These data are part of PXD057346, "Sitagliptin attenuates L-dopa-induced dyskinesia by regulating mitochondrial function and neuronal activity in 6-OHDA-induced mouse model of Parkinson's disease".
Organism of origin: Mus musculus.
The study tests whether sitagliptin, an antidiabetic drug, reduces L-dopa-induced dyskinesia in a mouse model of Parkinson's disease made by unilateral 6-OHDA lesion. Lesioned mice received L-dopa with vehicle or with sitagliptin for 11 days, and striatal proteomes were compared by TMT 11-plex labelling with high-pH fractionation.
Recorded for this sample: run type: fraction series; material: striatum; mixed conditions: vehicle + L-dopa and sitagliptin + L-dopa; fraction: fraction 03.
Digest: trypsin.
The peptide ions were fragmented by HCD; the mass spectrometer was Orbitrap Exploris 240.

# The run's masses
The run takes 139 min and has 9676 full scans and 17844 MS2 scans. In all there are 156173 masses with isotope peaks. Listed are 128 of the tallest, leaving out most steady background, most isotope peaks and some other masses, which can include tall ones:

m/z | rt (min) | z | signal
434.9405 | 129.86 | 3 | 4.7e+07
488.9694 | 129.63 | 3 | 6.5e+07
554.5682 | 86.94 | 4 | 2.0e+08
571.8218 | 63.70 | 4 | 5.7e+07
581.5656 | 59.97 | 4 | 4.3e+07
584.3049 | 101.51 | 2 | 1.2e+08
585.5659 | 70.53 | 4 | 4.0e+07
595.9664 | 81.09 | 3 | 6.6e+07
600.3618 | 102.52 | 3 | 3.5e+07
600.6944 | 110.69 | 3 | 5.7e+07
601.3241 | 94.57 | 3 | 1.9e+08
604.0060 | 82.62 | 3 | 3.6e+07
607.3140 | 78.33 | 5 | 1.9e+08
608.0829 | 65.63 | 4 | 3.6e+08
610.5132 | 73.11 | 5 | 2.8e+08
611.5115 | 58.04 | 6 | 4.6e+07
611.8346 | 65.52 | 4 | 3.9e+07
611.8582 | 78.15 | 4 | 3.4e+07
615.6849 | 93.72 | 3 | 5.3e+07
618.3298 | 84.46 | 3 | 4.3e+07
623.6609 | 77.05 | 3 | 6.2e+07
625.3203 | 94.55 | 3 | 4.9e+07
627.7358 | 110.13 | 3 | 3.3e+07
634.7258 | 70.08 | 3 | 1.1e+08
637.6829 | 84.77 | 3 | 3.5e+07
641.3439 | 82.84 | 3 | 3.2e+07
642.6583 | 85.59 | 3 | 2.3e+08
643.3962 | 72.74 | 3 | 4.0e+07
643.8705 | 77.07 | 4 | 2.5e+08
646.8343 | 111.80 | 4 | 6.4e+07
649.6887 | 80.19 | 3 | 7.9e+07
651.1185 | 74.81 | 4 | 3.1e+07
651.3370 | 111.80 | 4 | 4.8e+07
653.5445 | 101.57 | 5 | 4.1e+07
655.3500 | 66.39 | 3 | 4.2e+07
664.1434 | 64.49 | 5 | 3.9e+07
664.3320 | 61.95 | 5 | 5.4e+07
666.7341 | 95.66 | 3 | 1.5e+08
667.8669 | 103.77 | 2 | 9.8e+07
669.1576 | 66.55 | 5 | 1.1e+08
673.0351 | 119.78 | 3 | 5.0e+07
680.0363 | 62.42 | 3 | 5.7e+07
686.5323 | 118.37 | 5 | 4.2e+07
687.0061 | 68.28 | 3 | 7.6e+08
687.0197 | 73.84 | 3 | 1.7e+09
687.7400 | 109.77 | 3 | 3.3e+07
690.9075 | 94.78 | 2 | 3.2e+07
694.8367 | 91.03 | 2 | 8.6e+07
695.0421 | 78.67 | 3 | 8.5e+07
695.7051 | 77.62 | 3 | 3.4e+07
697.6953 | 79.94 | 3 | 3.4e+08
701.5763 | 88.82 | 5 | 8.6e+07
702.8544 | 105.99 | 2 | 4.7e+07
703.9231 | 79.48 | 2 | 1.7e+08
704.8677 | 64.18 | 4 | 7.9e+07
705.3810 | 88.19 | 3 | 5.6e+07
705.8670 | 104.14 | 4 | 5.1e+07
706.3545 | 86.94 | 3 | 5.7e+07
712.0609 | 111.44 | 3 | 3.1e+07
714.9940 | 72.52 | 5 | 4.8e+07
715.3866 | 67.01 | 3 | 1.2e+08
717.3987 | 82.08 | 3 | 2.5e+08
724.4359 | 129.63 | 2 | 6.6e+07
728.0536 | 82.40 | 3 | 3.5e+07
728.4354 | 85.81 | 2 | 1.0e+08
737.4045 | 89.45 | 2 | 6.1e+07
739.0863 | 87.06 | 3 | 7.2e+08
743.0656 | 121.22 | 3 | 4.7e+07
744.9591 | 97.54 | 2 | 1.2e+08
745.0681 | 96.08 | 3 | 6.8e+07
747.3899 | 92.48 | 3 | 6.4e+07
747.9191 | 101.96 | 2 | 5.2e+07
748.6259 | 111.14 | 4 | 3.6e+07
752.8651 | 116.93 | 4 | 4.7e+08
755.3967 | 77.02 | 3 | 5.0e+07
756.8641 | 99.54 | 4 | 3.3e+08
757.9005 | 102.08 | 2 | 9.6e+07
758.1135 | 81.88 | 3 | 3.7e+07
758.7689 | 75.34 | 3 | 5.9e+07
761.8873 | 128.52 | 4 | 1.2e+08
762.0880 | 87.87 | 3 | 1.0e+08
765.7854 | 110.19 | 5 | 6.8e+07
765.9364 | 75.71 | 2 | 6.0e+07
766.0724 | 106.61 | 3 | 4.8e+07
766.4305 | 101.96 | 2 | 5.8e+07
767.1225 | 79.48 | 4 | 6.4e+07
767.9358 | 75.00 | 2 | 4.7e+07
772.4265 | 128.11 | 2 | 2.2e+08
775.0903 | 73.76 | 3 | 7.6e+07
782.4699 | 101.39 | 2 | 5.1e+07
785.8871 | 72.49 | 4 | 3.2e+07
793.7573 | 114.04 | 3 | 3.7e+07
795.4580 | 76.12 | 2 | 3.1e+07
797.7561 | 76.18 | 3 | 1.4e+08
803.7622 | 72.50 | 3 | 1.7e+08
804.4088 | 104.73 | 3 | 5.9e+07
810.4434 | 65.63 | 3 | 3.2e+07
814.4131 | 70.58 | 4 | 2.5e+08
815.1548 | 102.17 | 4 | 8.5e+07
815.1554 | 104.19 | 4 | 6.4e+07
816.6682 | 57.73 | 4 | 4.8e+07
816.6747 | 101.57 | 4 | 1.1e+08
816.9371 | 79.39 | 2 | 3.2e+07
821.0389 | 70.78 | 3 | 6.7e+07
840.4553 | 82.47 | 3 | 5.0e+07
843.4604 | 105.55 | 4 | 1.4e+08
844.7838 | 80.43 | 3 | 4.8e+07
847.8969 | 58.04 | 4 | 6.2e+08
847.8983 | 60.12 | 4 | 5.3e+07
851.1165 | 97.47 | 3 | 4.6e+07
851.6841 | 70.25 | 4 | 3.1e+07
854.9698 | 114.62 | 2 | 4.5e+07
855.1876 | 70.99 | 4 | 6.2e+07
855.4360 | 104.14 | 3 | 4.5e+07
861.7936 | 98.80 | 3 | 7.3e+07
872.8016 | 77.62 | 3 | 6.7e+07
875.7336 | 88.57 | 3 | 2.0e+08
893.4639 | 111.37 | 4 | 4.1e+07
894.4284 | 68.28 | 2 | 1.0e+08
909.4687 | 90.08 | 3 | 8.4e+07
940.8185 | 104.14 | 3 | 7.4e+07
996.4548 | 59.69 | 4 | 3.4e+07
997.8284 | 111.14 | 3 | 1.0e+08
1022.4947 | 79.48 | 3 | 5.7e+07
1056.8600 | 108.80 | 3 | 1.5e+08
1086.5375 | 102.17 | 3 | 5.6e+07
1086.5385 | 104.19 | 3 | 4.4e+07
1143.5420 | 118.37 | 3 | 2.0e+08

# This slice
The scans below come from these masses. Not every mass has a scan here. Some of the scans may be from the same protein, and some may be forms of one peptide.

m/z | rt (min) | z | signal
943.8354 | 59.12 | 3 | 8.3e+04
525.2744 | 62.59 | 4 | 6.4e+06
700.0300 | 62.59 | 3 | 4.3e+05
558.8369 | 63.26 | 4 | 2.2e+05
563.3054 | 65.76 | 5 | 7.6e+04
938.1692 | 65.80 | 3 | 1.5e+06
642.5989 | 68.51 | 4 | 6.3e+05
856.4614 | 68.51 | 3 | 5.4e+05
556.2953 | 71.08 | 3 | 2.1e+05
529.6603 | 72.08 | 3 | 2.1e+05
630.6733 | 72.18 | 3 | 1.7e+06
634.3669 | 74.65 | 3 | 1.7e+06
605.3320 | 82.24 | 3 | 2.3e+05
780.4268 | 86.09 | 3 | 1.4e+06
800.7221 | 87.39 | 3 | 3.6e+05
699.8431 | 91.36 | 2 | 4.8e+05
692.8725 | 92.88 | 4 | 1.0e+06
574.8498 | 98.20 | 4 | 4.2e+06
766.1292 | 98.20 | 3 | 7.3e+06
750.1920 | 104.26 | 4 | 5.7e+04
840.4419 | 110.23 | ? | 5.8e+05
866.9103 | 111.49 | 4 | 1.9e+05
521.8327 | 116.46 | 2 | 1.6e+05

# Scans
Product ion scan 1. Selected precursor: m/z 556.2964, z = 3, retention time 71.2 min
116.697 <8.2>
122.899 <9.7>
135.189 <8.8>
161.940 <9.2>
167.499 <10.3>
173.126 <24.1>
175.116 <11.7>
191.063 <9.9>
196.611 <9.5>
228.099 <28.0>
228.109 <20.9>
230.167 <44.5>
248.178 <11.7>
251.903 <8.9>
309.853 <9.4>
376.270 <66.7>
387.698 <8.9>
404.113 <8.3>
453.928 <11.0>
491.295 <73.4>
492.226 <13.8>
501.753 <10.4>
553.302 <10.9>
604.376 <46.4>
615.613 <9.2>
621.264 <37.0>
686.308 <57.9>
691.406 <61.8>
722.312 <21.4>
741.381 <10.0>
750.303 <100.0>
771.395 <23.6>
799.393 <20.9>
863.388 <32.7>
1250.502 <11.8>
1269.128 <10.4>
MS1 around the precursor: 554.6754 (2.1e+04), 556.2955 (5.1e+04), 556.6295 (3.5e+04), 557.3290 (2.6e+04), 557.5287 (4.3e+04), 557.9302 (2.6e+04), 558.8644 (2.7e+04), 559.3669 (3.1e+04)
Best hit: [TMT6plex]-DM[Oxidation]EELLSLDK[TMT6plex]
Confidence: high
Protein: 1,5-anhydro-D-fructose reductase (Akr1e2, Q9DCT1)
Marked peaks: b4 750.303, y2 491.295, y1 376.270, y4 691.406, b4-CH4SO 686.308, y3 604.376, cleaved tag 230.167, b3 621.264, b5 863.388, a4 722.312, b5-CH4SO 799.393, b2 492.226

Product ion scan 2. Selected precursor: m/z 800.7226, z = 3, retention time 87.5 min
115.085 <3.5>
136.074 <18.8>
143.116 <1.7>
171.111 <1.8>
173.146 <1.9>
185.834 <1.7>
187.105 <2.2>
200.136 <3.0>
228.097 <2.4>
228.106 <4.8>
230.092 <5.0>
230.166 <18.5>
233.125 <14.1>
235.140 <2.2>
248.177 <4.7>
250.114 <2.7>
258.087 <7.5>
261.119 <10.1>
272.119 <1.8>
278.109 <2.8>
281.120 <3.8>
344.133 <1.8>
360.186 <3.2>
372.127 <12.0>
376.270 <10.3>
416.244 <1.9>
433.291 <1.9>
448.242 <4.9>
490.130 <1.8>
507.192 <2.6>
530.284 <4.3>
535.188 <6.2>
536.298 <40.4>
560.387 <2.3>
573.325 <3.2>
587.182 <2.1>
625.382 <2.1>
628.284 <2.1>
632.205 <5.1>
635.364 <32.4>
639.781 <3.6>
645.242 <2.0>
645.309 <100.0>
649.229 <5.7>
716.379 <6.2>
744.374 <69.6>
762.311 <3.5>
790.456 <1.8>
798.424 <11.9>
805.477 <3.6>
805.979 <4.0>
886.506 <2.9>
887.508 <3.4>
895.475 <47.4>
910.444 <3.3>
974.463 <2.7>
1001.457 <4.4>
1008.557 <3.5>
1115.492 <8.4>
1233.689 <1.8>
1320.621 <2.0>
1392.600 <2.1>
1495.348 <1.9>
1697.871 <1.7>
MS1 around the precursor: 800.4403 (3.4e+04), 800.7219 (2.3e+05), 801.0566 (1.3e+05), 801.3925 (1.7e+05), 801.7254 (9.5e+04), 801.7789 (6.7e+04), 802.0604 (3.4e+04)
Best hit: [TMT6plex]-WNDVPC[Carbamidomethyl]NYNLPYVC[Carbamidomethyl]K[TMT6plex]
Confidence: high
Protein: Neurocan core protein (Ncan, P55066)
Marked peaks: b3 645.309, b4 744.374, y5 895.475, y2 536.298, y3 635.364, imm. Y 136.074, cleaved tag 230.166, internal PY-CO 233.125, internal PC[Carbamidomethyl]N 372.127, y4 798.424, y1 376.270, internal PY 261.119, b7 1115.492, internal PC[Carbamidomethyl] 258.087, a4 716.379, internal PC[Carbamidomethyl]NY 535.188, internal PC[Carbamidomethyl]NYN 649.229, internal PC[Carbamidomethyl]-CO 230.092, y5^2 448.242, b6 1001.457, b2 530.284, y6 1008.557, internal PC[Carbamidomethyl]NYNL 762.311, internal PYV 360.186, internal NY 278.109, internal NY-CO 250.114, b3-NH3 628.284, b9 1392.600, b1 416.244

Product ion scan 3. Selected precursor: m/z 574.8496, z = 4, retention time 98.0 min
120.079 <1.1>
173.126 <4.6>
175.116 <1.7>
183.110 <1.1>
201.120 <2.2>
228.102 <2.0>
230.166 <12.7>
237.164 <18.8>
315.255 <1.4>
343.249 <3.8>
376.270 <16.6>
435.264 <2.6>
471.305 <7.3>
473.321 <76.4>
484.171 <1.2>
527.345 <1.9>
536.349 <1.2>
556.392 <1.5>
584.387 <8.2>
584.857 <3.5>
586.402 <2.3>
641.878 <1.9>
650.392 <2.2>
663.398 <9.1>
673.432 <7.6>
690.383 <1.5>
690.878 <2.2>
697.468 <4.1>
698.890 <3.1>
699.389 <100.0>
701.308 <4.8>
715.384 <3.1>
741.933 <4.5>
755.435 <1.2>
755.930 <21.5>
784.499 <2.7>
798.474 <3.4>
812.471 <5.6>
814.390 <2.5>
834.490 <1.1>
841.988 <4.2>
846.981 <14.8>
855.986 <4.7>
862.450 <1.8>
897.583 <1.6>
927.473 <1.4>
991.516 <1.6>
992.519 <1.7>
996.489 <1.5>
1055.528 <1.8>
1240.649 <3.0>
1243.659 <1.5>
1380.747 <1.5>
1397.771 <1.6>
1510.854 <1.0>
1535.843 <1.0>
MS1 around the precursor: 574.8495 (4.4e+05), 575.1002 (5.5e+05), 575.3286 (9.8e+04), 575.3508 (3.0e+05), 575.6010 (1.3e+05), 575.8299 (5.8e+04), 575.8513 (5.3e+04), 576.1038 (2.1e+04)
Best hit: [TMT6plex]-LQILSLRDNDLISLPK[TMT6plex]
Confidence: high
Protein: Ras suppressor protein 1 (Rsu1, Q01730)
Marked peaks: b10^2 699.389, y2 473.321, b11^2 755.930, y2^2 237.164, y1 376.270, b13-H2O^2 846.981, cleaved tag 230.166, b3 584.387, y4 673.432, b2 471.305, b12^2 812.471, b13^2 855.986, internal LS-CO 173.126, b4 697.468, b1 343.249, b8^2 584.857, b5 784.499, y3 586.402, internal LS 201.120, b10-NH3^2 690.878, b9^2 641.878, b7^2 527.345, b10 1397.771, b6 897.583, b10-H2O^2 690.383, a3 556.392, b10-NH3 1380.747, a1 315.255, internal LS-H2O 183.110, b11 1510.854

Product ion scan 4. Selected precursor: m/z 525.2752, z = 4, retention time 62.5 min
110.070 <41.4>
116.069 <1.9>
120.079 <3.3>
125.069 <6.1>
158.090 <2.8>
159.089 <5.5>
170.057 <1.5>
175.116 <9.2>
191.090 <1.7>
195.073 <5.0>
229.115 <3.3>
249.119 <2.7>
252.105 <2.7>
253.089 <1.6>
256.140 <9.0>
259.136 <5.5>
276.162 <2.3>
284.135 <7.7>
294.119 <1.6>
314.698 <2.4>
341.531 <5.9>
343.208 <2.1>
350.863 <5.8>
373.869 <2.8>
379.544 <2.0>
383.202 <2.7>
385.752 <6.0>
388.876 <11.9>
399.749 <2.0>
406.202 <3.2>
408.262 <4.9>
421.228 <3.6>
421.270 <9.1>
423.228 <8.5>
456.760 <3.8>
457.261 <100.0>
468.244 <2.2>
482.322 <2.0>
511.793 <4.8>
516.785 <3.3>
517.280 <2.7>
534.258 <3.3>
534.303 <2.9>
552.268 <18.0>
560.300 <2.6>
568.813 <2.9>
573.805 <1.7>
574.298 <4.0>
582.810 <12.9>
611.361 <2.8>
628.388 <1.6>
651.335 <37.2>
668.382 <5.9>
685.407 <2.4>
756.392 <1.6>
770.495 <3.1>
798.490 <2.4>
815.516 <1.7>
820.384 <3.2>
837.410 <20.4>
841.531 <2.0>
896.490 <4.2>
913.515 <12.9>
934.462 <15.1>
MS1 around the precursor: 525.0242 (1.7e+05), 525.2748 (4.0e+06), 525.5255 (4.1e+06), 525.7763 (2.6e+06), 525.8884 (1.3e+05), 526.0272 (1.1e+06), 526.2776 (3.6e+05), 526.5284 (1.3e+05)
Best hit: [TMT6plex]-RLEGIDHNPWVEFTR
Confidence: high
Protein: Kynurenine--oxoglutarate transaminase 1 (Kyat1, Q8BTY1)
Marked peaks: b6^2 457.261, imm. H 110.070, y5 651.335, y6 837.410, y4 552.268, y7 934.462, b6 913.515, b8^2 582.810, b8^3 388.876, y1 175.116, internal PW-CO 256.140, y3 423.228, internal PW 284.135, b4-NH3 668.382, b7^3 350.863, imm. W 159.089, y2-NH3 259.136, b6-NH3 896.490, b8-NH3^2 574.298, b9^3 421.228, y4-H2O 534.258, b7-H2O^2 516.785, imm. F 120.079, internal ID 229.115, y3-NH3 406.202, y6-NH3 820.384, a5 770.495, y1-NH3 158.090, b3-NH3 611.361, internal PWV 383.202, internal FT 249.119, b7-NH3^2 517.280, internal HN 252.105, b5 798.490, b4 685.407, b3^2 314.698, y2 276.162, b4^2 343.208, b5^2 399.749, b2-NH3 482.322, b8-H2O^2 573.805, internal DH 253.089, b3 628.388

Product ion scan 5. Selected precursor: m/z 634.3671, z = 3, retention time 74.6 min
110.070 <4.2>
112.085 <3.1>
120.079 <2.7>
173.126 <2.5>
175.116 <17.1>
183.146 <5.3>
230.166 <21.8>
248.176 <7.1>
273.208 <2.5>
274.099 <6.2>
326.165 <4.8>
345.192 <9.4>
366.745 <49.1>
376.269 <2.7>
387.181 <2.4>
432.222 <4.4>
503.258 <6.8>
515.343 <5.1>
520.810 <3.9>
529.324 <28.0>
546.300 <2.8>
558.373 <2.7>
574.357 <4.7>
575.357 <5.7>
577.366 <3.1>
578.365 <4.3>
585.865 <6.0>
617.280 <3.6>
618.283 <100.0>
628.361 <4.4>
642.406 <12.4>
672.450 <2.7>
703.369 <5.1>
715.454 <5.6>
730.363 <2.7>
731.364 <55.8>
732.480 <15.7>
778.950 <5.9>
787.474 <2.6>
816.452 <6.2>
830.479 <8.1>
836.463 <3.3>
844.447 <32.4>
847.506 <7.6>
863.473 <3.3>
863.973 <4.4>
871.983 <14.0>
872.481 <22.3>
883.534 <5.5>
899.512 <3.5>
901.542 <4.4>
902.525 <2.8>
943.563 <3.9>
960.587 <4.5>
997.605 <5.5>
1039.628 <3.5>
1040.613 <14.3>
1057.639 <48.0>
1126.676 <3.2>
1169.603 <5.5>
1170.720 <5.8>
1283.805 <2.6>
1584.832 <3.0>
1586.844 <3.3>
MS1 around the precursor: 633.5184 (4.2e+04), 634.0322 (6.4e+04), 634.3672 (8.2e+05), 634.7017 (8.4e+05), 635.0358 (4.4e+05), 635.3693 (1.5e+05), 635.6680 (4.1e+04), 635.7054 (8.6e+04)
Best hit: [TMT6plex]-DSADLLPLDSLK[TMT6plex]R
Confidence: high
Protein: Isoform 2 of Nuclear receptor-interacting protein 2 (Nrip2, Q9JHR9-2) (or a close relative)
Marked peaks: b4 618.283, b5 731.364, y4^2 366.745, y7 1057.639, b6 844.447, y7^2 529.324, cleaved tag 230.166, y1 175.116, y4 732.480, y7-NH3 1040.613, y9^2 642.406, b1 345.192, y5-NH3 830.479, y5 847.506, b3 503.258, internal SAD 274.099, a6 816.452, y8^2 585.865, y12^2 778.950, y8 1170.720, y4-NH3 715.454, b9 1169.603, internal PLDSLK[TMT6plex] 883.534, a5 703.369, y2-NH3 515.343, internal PLD 326.165, y6 960.587, b2 432.222, prec-H2O^3 628.361, y6-NH3 943.563, y7-NH3^2 520.810, y7-H2O 1039.628, imm. R-NH3 112.085, internal SLK[TMT6plex] 558.373, y9 1283.805, internal SADL 387.181

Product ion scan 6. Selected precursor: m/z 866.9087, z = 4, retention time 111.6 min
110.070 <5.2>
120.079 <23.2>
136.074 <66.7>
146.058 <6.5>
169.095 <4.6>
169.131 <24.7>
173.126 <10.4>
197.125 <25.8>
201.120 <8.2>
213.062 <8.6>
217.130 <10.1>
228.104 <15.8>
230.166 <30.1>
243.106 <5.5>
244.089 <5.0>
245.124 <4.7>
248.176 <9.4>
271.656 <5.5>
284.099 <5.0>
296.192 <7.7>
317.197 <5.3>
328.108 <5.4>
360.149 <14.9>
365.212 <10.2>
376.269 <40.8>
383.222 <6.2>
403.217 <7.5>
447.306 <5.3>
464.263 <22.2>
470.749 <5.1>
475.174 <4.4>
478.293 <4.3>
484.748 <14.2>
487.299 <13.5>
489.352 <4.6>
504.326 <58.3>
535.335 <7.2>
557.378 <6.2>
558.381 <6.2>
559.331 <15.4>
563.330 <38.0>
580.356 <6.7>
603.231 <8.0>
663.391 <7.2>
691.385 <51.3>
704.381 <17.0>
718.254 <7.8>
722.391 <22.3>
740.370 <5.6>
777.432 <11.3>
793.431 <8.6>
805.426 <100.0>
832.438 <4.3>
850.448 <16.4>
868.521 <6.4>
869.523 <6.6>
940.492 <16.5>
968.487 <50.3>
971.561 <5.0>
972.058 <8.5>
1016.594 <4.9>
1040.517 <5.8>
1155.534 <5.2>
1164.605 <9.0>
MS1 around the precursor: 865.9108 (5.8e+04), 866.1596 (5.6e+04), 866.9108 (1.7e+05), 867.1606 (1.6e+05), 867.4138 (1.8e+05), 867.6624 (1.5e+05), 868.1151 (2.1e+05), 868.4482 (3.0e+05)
Best hit: no peptide assigned

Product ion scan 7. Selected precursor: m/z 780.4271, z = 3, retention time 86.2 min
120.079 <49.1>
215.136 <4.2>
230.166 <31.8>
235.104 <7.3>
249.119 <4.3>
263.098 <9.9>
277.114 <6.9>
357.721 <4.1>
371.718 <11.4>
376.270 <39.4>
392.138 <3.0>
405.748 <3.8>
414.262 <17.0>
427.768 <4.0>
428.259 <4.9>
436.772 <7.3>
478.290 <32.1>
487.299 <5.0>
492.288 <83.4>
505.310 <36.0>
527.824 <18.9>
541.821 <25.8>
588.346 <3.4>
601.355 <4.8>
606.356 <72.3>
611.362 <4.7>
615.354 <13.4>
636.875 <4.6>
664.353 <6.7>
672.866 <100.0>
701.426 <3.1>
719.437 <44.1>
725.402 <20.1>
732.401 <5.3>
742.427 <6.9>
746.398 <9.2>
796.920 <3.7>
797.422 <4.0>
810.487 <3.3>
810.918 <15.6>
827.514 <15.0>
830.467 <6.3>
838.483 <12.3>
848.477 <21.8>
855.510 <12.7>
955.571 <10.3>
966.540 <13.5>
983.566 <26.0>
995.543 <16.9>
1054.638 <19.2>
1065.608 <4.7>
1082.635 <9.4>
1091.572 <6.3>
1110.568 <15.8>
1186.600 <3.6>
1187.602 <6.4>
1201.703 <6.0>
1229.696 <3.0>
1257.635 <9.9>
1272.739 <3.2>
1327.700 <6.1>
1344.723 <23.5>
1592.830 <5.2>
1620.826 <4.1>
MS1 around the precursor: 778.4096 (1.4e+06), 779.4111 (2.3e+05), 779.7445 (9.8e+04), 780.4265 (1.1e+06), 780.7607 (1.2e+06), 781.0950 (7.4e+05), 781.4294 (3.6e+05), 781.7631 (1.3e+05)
Best hit: [TMT6plex]-IRENIQVFDFELTEK[TMT6plex]
Confidence: high
Protein: 1,5-anhydro-D-fructose reductase (Akr1e2, Q9DCT1)
Marked peaks: b9^2 672.866, b6^2 492.288, y3 606.356, imm. F 120.079, y4 719.437, y1 376.270, y2 505.310, cleaved tag 230.166, b6 983.566, b7^2 541.821, b9 1344.723, y5 848.477, b4-NH3 725.402, a7 1054.638, y6 995.543, y7 1110.568, b11^2 810.918, a5 827.514, b6-NH3 966.540, b8^2 615.354, b5 855.510, b5-NH3 838.483, b4^2 371.718, a6 955.571, internal FD 263.098, y8 1257.635, b7 1082.635, b10^2 746.398, internal FD-CO 235.104, internal FE 277.114, b4 742.427, b9-NH3^2 664.353, y5-H2O 830.467, b9-NH3 1327.700, a8 1201.703, a11 1592.830, y2-H2O 487.299, b5^2 428.259, b7-NH3 1065.608, b3-NH3 611.362, internal FE-CO 249.119, internal LT 215.136, b11 1620.826, y3-H2O 588.346, y4-H2O 701.426, internal DFE 392.138, b8 1229.696

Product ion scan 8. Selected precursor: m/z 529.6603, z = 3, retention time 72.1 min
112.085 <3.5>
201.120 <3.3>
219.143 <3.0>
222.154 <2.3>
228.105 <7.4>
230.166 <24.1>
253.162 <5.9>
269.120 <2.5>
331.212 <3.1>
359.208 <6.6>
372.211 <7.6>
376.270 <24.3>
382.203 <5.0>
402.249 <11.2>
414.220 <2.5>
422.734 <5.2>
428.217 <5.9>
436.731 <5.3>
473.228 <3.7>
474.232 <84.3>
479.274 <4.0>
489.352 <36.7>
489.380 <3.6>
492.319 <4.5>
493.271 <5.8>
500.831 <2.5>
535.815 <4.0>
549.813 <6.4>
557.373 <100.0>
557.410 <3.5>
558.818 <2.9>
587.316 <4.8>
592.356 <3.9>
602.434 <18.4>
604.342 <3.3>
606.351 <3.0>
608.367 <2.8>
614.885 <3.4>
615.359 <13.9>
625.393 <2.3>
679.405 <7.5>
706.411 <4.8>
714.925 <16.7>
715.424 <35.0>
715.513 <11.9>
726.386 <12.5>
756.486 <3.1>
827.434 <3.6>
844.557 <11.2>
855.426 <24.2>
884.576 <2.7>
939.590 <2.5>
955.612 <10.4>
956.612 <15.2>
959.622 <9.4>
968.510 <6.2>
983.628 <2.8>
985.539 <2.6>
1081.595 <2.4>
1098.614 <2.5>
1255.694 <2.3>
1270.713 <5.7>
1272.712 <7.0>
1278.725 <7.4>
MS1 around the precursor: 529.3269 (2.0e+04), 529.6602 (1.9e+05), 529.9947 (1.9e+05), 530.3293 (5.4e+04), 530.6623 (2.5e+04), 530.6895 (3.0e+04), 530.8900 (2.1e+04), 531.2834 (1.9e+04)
Best hit: [TMT6plex]-EDLRELLLK[TMT6plex]
Confidence: medium
Other possibilities: [TMT6plex]-EDIRELILK[TMT6plex] - very low
Protein: Exocyst complex component 2 (Exoc2, Q9D4H1) (or a close relative)
Marked peaks (top candidate): y7^2 557.373, b2 474.232, y2 489.352, y1 376.270, b5-NH3 855.426, cleaved tag 230.166, y3 602.434, b4-NH3 726.386, y4 715.513, y5 844.557, b4^2 372.211, b1 359.208, b7^2 549.813, b6-NH3 968.510, b5-NH3^2 428.217, b6^2 493.271, b5^2 436.731, b3 587.316, y6-NH3^2 492.319, imm. R-NH3 112.085, y8^2 614.885, a1 331.212, b8^2 606.351, y6-NH3 983.628, b6 985.539, b7 1098.614, y6^2 500.831, b7-NH3 1081.595

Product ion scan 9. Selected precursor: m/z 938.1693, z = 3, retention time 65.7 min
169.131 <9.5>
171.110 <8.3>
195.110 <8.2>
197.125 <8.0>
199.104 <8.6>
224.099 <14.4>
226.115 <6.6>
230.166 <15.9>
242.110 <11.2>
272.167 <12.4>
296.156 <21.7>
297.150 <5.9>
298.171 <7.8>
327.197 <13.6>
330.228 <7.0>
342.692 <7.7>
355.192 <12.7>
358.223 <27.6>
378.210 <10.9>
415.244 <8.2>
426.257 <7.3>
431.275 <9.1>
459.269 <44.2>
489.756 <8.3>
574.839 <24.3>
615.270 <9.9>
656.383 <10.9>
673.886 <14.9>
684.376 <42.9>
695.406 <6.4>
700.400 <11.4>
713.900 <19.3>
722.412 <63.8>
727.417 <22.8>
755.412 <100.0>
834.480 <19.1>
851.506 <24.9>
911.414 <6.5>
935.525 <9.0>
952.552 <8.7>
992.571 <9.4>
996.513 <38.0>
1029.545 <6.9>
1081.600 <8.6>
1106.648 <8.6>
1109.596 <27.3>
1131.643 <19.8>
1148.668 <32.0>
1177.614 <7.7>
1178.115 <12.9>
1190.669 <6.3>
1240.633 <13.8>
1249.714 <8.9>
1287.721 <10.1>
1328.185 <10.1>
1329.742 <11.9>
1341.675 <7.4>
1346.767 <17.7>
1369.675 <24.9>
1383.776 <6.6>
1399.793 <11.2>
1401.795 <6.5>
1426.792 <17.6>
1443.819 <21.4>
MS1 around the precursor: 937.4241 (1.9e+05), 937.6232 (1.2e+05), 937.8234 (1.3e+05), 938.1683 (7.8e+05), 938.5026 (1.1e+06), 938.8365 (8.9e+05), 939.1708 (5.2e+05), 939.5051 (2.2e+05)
Best hit: [TMT6plex]-QTPQAPSGLMEPPTPVTPVVQRPR
Confidence: high
Protein: Synapsin-3 (Syn3, Q8JZP2)
Marked peaks: b5 755.412, y13^2 722.412, b2 459.269, b4 684.376, b8 996.513, y10 1148.668, b1 358.223, b9 1109.596, b11 1369.675, y7 851.506, y10^2 574.839, a5 727.417, internal PPT 296.156, y13 1443.819, y10-NH3 1131.643, y13-NH3^2 713.900, y7-NH3 834.480, y12 1346.767, y13-NH3 1426.792, cleaved tag 230.166, y12^2 673.886, internal PSG-H2O 224.099, b10 1240.633, internal VVQ 327.197, y22^2 M+1 1178.115, internal PSGL 355.192, y2 272.167, y12-NH3 1329.742, internal PSG 242.110, a4 656.383, internal PSGLME 615.270, internal PV-CO 169.131, a2 431.275, y8-NH3 935.525, y11 1249.714, y8 952.552, a9 1081.600, internal TP 199.104, internal GL 171.110, internal PP 195.110, internal PV 197.125, internal TPV 298.171, y22^2 1177.614, a11 1341.675, y7^2 426.257, a1 330.228, y19^2 1029.545, internal PQ 226.115, internal PQA 297.150

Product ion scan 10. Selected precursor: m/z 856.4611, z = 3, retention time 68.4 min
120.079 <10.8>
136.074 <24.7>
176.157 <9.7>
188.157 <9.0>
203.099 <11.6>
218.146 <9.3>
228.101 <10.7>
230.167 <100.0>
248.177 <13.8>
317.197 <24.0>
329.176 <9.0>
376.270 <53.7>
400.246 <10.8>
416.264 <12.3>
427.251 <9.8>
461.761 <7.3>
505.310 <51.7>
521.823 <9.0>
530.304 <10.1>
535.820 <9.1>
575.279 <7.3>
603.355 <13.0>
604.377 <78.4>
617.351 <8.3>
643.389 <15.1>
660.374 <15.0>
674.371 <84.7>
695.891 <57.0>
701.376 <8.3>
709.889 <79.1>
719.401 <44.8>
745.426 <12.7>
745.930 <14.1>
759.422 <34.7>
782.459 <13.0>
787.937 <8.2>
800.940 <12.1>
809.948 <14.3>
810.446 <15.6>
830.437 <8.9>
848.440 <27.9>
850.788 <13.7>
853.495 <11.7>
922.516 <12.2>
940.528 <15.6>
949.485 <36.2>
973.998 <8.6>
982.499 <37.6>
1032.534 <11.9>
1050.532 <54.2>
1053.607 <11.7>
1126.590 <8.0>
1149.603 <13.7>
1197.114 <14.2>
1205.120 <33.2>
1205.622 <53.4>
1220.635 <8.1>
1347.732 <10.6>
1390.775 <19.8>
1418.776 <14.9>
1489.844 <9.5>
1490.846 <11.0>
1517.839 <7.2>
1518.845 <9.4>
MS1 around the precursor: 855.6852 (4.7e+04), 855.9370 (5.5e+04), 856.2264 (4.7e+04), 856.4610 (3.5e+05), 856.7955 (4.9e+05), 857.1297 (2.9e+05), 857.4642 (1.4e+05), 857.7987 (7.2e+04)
Best hit: [TMT6plex]-SVGGIRASLYNAVTTEDVEK[TMT6plex]
Confidence: high
Protein: Phosphoserine aminotransferase (Psat1, Q99K85)
Marked peaks: cleaved tag 230.167, b11^2 674.371, b12^2 709.889, y3 604.377, y7 1050.532, y1 376.270, y2 505.310, y4 719.401, b17^2 982.499, y6 949.485, b13^2 759.422, y5 848.440, imm. Y 136.074, b1 317.197, a12 1390.775, b14^2 M+1 810.446, b8-NH3 940.528, b5 643.389, b12 1418.776, b14^2 809.948, prec-NH3^3 850.788, y8 1149.603, b6-NH3 782.459, b2 416.264, b14-H2O^2 800.940, b7-NH3 853.495, b9-NH3 1053.607, internal TT 203.099, a13 M+1 1490.846, b6^2 400.246, b11 1347.732, b4 530.304, b7-NH3^2 427.251, a13 1489.844, b13 M+1 1518.845, b9^2 535.820, y5-H2O 830.437, b10^2 617.351, b12-NH3^2 701.376, y9 1220.635, b13 1517.839

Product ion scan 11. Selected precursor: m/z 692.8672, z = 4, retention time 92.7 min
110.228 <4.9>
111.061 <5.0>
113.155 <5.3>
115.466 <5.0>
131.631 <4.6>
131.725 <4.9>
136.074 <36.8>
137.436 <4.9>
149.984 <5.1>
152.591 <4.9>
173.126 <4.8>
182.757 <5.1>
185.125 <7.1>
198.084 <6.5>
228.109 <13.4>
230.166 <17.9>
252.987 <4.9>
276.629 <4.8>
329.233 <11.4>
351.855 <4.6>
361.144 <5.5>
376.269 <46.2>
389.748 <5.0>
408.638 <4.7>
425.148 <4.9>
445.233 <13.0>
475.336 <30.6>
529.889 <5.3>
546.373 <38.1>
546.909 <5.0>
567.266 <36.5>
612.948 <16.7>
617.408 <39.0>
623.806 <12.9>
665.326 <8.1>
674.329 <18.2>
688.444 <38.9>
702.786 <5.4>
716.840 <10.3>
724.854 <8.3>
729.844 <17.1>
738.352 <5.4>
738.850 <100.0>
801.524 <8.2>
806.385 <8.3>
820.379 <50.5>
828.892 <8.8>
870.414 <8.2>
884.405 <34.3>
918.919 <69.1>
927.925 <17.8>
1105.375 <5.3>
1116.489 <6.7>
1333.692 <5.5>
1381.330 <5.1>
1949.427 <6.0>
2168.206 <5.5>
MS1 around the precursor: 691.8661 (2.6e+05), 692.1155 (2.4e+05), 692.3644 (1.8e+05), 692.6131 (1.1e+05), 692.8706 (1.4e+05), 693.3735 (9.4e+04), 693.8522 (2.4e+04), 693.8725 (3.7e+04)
Best hit: [TMT6plex]-VW[Oxidation]SRDEDITEYQSILAAAVK[TMT6plex]
Confidence: medium
Protein: Glutathione S-transferase kappa 1 (Gstk1, Q9DCM2), if the peptide is right
Marked peaks: b10^2 738.850, b13-H2O^2 918.919, b11^2 820.379, y1 376.269, y4 617.408, y5 688.444, y3 546.373, imm. Y 136.074, b7^2 567.266, b12^2 884.405, y2 475.336, b9^2 674.329, cleaved tag 230.166, b13^2 927.925, b10-H2O^2 729.844, b5^2 445.233, b8^2 623.806, b1 329.233, y6 801.524, b9-H2O^2 665.326, internal LA 185.125, b7-NH3 1116.489

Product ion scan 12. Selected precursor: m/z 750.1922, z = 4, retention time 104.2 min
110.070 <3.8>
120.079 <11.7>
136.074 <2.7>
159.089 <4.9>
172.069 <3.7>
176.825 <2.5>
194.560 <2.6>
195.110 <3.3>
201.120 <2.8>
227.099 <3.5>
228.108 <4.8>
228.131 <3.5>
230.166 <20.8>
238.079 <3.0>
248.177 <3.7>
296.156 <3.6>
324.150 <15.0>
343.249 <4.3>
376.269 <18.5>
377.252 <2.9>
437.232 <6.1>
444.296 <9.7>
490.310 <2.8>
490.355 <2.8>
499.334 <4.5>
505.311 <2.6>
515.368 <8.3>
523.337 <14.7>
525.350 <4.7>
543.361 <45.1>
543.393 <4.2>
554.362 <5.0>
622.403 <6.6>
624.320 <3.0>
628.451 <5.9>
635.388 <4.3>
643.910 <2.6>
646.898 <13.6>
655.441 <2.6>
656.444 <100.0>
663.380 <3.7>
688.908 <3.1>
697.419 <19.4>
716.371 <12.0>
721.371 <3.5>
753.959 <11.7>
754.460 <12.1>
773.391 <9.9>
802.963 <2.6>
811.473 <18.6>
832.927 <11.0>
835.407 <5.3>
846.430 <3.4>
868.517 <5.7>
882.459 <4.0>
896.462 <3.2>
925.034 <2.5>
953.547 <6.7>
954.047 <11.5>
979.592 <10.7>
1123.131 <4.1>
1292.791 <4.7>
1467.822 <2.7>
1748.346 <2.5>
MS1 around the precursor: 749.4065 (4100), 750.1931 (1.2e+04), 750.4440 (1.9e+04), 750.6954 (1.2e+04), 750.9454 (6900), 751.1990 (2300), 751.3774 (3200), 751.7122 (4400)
Best hit: [TMT6plex]-LTVLPPELGNLDLTGQK[TMT6plex]QVFK[TMT6plex]
Confidence: high
Protein: Ras suppressor protein 1 (Rsu1, Q01730)
Marked peaks: b4 656.444, b3 543.361, cleaved tag 230.166, y8^2 697.419, y10^2 811.473, y1 376.269, internal PPE 324.150, y2 523.337, y7^2 646.898, y9^2 M+1 754.460, y9^2 753.959, imm. F 120.079, y13^2 M+1 954.047, b7 979.592, b2 444.296, a3 515.368, y13^2 953.547, y3 622.403, internal LPPE 437.232, a4 628.451, y5^2 554.362, b3-H2O 525.350, y7 1292.791, b1 343.249, y16^2 1123.131, internal GN 172.069, internal NL 228.131, internal PE 227.099, internal PP 195.110, y8-NH3^2 688.908, internal PELGNL 624.320, internal TV 201.120, y10-NH3^2 802.963, y12^2 925.034

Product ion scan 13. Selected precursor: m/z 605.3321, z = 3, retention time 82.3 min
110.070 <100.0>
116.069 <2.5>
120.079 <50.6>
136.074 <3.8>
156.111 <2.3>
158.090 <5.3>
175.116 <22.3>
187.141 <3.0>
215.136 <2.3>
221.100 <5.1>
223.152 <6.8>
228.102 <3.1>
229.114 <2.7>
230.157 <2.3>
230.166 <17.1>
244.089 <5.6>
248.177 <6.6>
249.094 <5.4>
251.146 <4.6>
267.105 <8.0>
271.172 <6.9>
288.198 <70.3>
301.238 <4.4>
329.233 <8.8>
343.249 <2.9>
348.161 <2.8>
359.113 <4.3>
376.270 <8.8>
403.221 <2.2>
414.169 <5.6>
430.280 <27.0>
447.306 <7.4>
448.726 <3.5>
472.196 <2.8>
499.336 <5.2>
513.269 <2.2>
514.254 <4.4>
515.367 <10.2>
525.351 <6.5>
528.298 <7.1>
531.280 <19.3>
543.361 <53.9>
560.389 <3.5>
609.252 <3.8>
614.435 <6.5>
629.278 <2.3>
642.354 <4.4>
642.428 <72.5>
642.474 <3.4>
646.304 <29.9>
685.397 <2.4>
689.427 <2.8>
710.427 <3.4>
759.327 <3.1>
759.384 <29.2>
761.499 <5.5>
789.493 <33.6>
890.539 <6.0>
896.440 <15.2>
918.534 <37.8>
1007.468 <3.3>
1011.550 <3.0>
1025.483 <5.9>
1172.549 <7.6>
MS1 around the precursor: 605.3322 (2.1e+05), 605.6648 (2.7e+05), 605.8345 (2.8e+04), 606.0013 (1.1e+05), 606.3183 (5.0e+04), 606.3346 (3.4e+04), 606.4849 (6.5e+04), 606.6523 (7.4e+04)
Best hit: [TMT6plex]-VTLVFEHIDQDLR
Confidence: high
Protein: Cyclin-dependent kinase 4 (Cdk4, P30285)
Marked peaks: imm. H 110.070, b4 642.428, y2 288.198, b3 543.361, imm. F 120.079, b6 918.534, b5 789.493, y5 646.304, y6 759.384, b2 430.280, y1 175.116, y4 531.280, cleaved tag 230.166, y7 896.440, a3 515.367, b1 329.233, internal EH 267.105, y9 1172.549, b7^2 528.298, y2-NH3 271.172, internal HI-CO 223.152, a4 614.435, b3-H2O 525.351, a6 890.539, y8 1025.483, internal FEH 414.169, internal DQ 244.089, a5 761.499, internal EH-H2O 249.094, y1-NH3 158.090, internal HI 251.146, y4-NH3 514.254, b9^2 642.354, a1 301.238, internal DQD 359.113, y7^2 448.726, y8-H2O 1007.468, internal TL-CO 187.141, internal IDQD 472.196, internal ID 229.114, y5-NH3 629.278, internal TL 215.136, y4-H2O 513.269, y3 403.221

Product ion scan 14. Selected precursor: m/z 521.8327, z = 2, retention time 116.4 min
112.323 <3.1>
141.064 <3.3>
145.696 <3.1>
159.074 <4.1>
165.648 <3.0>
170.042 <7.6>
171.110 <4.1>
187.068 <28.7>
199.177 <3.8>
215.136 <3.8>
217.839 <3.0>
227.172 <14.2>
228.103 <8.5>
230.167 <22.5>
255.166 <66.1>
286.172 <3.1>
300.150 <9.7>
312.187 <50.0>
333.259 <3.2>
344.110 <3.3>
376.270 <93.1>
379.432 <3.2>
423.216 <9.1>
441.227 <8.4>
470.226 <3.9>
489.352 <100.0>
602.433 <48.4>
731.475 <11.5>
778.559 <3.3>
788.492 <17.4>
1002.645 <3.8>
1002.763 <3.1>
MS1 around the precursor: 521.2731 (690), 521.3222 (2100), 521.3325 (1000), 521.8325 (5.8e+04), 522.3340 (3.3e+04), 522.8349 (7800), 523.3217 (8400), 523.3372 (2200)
Best hit: TIPELLK[TMT6plex]
Confidence: fairly high
Protein: Guanine nucleotide-binding protein G(I)/G(S)/G(O) subunit gamma-13 (Gng13, Q9JMF3)
Marked peaks: y2 489.352, y1 376.270, b3 312.187, y3 602.433, cleaved tag 230.167, internal LL 227.172, y4 731.475, b4-H2O 423.216, b4 441.227, b2 215.136, internal LL-CO 199.177

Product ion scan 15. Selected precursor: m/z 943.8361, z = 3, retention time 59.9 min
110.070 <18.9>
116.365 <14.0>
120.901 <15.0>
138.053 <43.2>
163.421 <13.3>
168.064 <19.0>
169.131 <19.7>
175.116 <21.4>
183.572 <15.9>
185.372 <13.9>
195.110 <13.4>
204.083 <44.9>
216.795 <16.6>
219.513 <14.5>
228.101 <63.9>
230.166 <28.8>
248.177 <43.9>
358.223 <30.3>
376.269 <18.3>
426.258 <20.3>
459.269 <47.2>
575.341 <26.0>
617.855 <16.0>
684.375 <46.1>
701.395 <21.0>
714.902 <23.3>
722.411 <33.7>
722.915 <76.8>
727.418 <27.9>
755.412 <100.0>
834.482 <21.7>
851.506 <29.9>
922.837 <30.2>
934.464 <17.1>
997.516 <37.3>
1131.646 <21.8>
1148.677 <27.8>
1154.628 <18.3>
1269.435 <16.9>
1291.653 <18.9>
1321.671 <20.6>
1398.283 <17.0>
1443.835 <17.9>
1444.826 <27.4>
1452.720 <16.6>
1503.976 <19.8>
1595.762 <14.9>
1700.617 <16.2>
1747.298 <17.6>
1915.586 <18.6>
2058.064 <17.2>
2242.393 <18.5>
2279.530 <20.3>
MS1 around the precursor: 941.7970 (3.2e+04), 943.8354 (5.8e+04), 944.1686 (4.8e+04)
Best hit: [TMT6plex]-QTPQAPSGLM[Oxidation]EPPTPVTPVVQRPR at M+1
Confidence: fairly high
Protein: Synapsin-3 (Syn3, Q8JZP2)
Marked peaks: b5 755.412, y13^2 M+1 722.915, b2 459.269, b4 684.375, y13^2 722.411, b1 358.223, y7 851.506, cleaved tag 230.166, a5 727.418, y10 1148.677, y10-NH3 1131.646, y7-NH3 834.482, y1 175.116, b11-CH4SO 1321.671, y7^2 426.258, y13 1443.835

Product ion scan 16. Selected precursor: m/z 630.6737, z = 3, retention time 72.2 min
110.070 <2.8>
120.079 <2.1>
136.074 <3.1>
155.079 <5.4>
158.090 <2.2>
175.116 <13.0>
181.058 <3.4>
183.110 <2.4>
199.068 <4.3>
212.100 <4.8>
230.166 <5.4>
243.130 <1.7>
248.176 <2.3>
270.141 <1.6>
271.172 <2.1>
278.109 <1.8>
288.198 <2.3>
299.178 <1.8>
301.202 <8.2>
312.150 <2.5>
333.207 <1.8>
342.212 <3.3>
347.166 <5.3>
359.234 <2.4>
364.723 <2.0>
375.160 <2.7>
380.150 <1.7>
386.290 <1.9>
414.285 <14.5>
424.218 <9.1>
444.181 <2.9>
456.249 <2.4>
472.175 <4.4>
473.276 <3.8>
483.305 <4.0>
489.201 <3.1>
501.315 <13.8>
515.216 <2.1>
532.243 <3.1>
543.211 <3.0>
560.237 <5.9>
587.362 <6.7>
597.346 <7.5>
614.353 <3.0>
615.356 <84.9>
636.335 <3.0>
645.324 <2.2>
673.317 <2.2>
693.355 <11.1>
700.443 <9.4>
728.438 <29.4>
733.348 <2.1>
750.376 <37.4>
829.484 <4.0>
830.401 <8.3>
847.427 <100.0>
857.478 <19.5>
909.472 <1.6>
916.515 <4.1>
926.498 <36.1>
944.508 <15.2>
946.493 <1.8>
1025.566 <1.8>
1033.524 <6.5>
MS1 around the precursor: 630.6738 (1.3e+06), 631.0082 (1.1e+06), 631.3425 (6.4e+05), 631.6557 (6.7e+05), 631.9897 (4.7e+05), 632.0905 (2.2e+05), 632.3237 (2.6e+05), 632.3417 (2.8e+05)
Best hit: [TMT6plex]-ALSNLESVPGGYNALR
Confidence: high
Protein: Ubiquilin-4 (Ubqln4, Q99NB8)
Marked peaks: y8 847.427, b4 615.356, y7 750.376, b7-H2O 926.498, b5 728.438, b6 857.478, b7 944.508, b2 414.285, b3 501.315, y1 175.116, y6 693.355, a5 700.443, y8^2 424.218, y8-NH3 830.401, b1 301.202, b4-H2O 597.346, a4 587.362, y10 1033.524, internal PGGYNA 560.237, cleaved tag 230.166, internal PG 155.079, internal PGG 212.100, a7 916.515, b3-H2O 483.305, a6 829.484, y4 473.276, y3-NH3 342.212, imm. Y 136.074, internal PGGYN 489.201, y5 636.335, internal PGGY 375.160, y4-NH3 456.249, y3 359.234, y2 288.198, y1-NH3 158.090, y2-NH3 271.172, y7-NH3 733.348, a2 386.290, b8-H2O 1025.566, y9 946.493, internal YN 278.109, internal LE 243.130

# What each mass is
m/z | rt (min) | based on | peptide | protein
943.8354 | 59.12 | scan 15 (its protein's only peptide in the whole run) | [TMT6plex]-QTPQAPSGLM[Oxidation]EPPTPVTPVVQRPR at M+1 | Syn3 (rests on one peptide)
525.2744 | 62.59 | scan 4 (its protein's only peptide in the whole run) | [TMT6plex]-RLEGIDHNPWVEFTR | Kyat1 (rests on one peptide)
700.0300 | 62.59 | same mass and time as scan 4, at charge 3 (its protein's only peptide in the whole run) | [TMT6plex]-RLEGIDHNPWVEFTR | Kyat1 (rests on one peptide)
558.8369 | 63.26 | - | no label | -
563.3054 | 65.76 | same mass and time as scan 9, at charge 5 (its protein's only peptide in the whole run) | [TMT6plex]-QTPQAPSGLMEPPTPVTPVVQRPR | Syn3 (rests on one peptide)
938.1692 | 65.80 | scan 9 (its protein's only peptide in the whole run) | [TMT6plex]-QTPQAPSGLMEPPTPVTPVVQRPR | Syn3 (rests on one peptide)
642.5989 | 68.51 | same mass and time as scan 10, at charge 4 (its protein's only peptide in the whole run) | [TMT6plex]-SVGGIRASLYNAVTTEDVEK[TMT6plex] | Psat1 (rests on one peptide)
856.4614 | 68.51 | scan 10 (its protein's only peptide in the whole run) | [TMT6plex]-SVGGIRASLYNAVTTEDVEK[TMT6plex] | Psat1 (rests on one peptide)
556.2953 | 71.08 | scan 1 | [TMT6plex]-DM[Oxidation]EELLSLDK[TMT6plex] | Akr1e2
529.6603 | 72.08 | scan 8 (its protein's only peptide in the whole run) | [TMT6plex]-EDLRELLLK[TMT6plex] (I or L uncertain) | Exoc2 (or a close relative) (rests on one peptide)
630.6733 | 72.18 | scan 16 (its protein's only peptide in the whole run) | [TMT6plex]-ALSNLESVPGGYNALR | Ubqln4 (rests on one peptide)
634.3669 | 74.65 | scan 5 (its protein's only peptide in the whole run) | [TMT6plex]-DSADLLPLDSLK[TMT6plex]R | Nrip2 (or a close relative) (rests on one peptide)
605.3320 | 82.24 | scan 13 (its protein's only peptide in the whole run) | [TMT6plex]-VTLVFEHIDQDLR | Cdk4 (rests on one peptide)
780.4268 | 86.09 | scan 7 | [TMT6plex]-IRENIQVFDFELTEK[TMT6plex] | Akr1e2
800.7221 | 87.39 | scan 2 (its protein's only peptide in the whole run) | [TMT6plex]-WNDVPC[Carbamidomethyl]NYNLPYVC[Carbamidomethyl]K[TMT6plex] | Ncan (rests on one peptide)
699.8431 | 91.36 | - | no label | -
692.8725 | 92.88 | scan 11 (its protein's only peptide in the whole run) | [TMT6plex]-VW[Oxidation]SRDEDITEYQSILAAAVK[TMT6plex] (uncertain) | Gstk1, if the peptide is right (rests on one peptide)
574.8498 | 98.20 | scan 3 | [TMT6plex]-LQILSLRDNDLISLPK[TMT6plex] | Rsu1
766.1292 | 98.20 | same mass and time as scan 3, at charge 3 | [TMT6plex]-LQILSLRDNDLISLPK[TMT6plex] | Rsu1
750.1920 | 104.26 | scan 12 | [TMT6plex]-LTVLPPELGNLDLTGQK[TMT6plex]QVFK[TMT6plex] | Rsu1
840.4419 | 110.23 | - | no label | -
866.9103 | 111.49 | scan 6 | no label | -
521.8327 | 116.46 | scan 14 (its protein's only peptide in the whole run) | TIPELLK[TMT6plex] | Gng13 (rests on one peptide)

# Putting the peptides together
- Scans 1 and 7: 2 peptides of 1,5-anhydro-D-fructose reductase (Akr1e2, Q9DCT1). These scans cover residues 255-279 of its 301 residues.
- Scans 3 and 12: 2 peptides of Ras suppressor protein 1 (Rsu1, Q01730). These scans cover residues 159-174 and 192-212 of its 277 residues.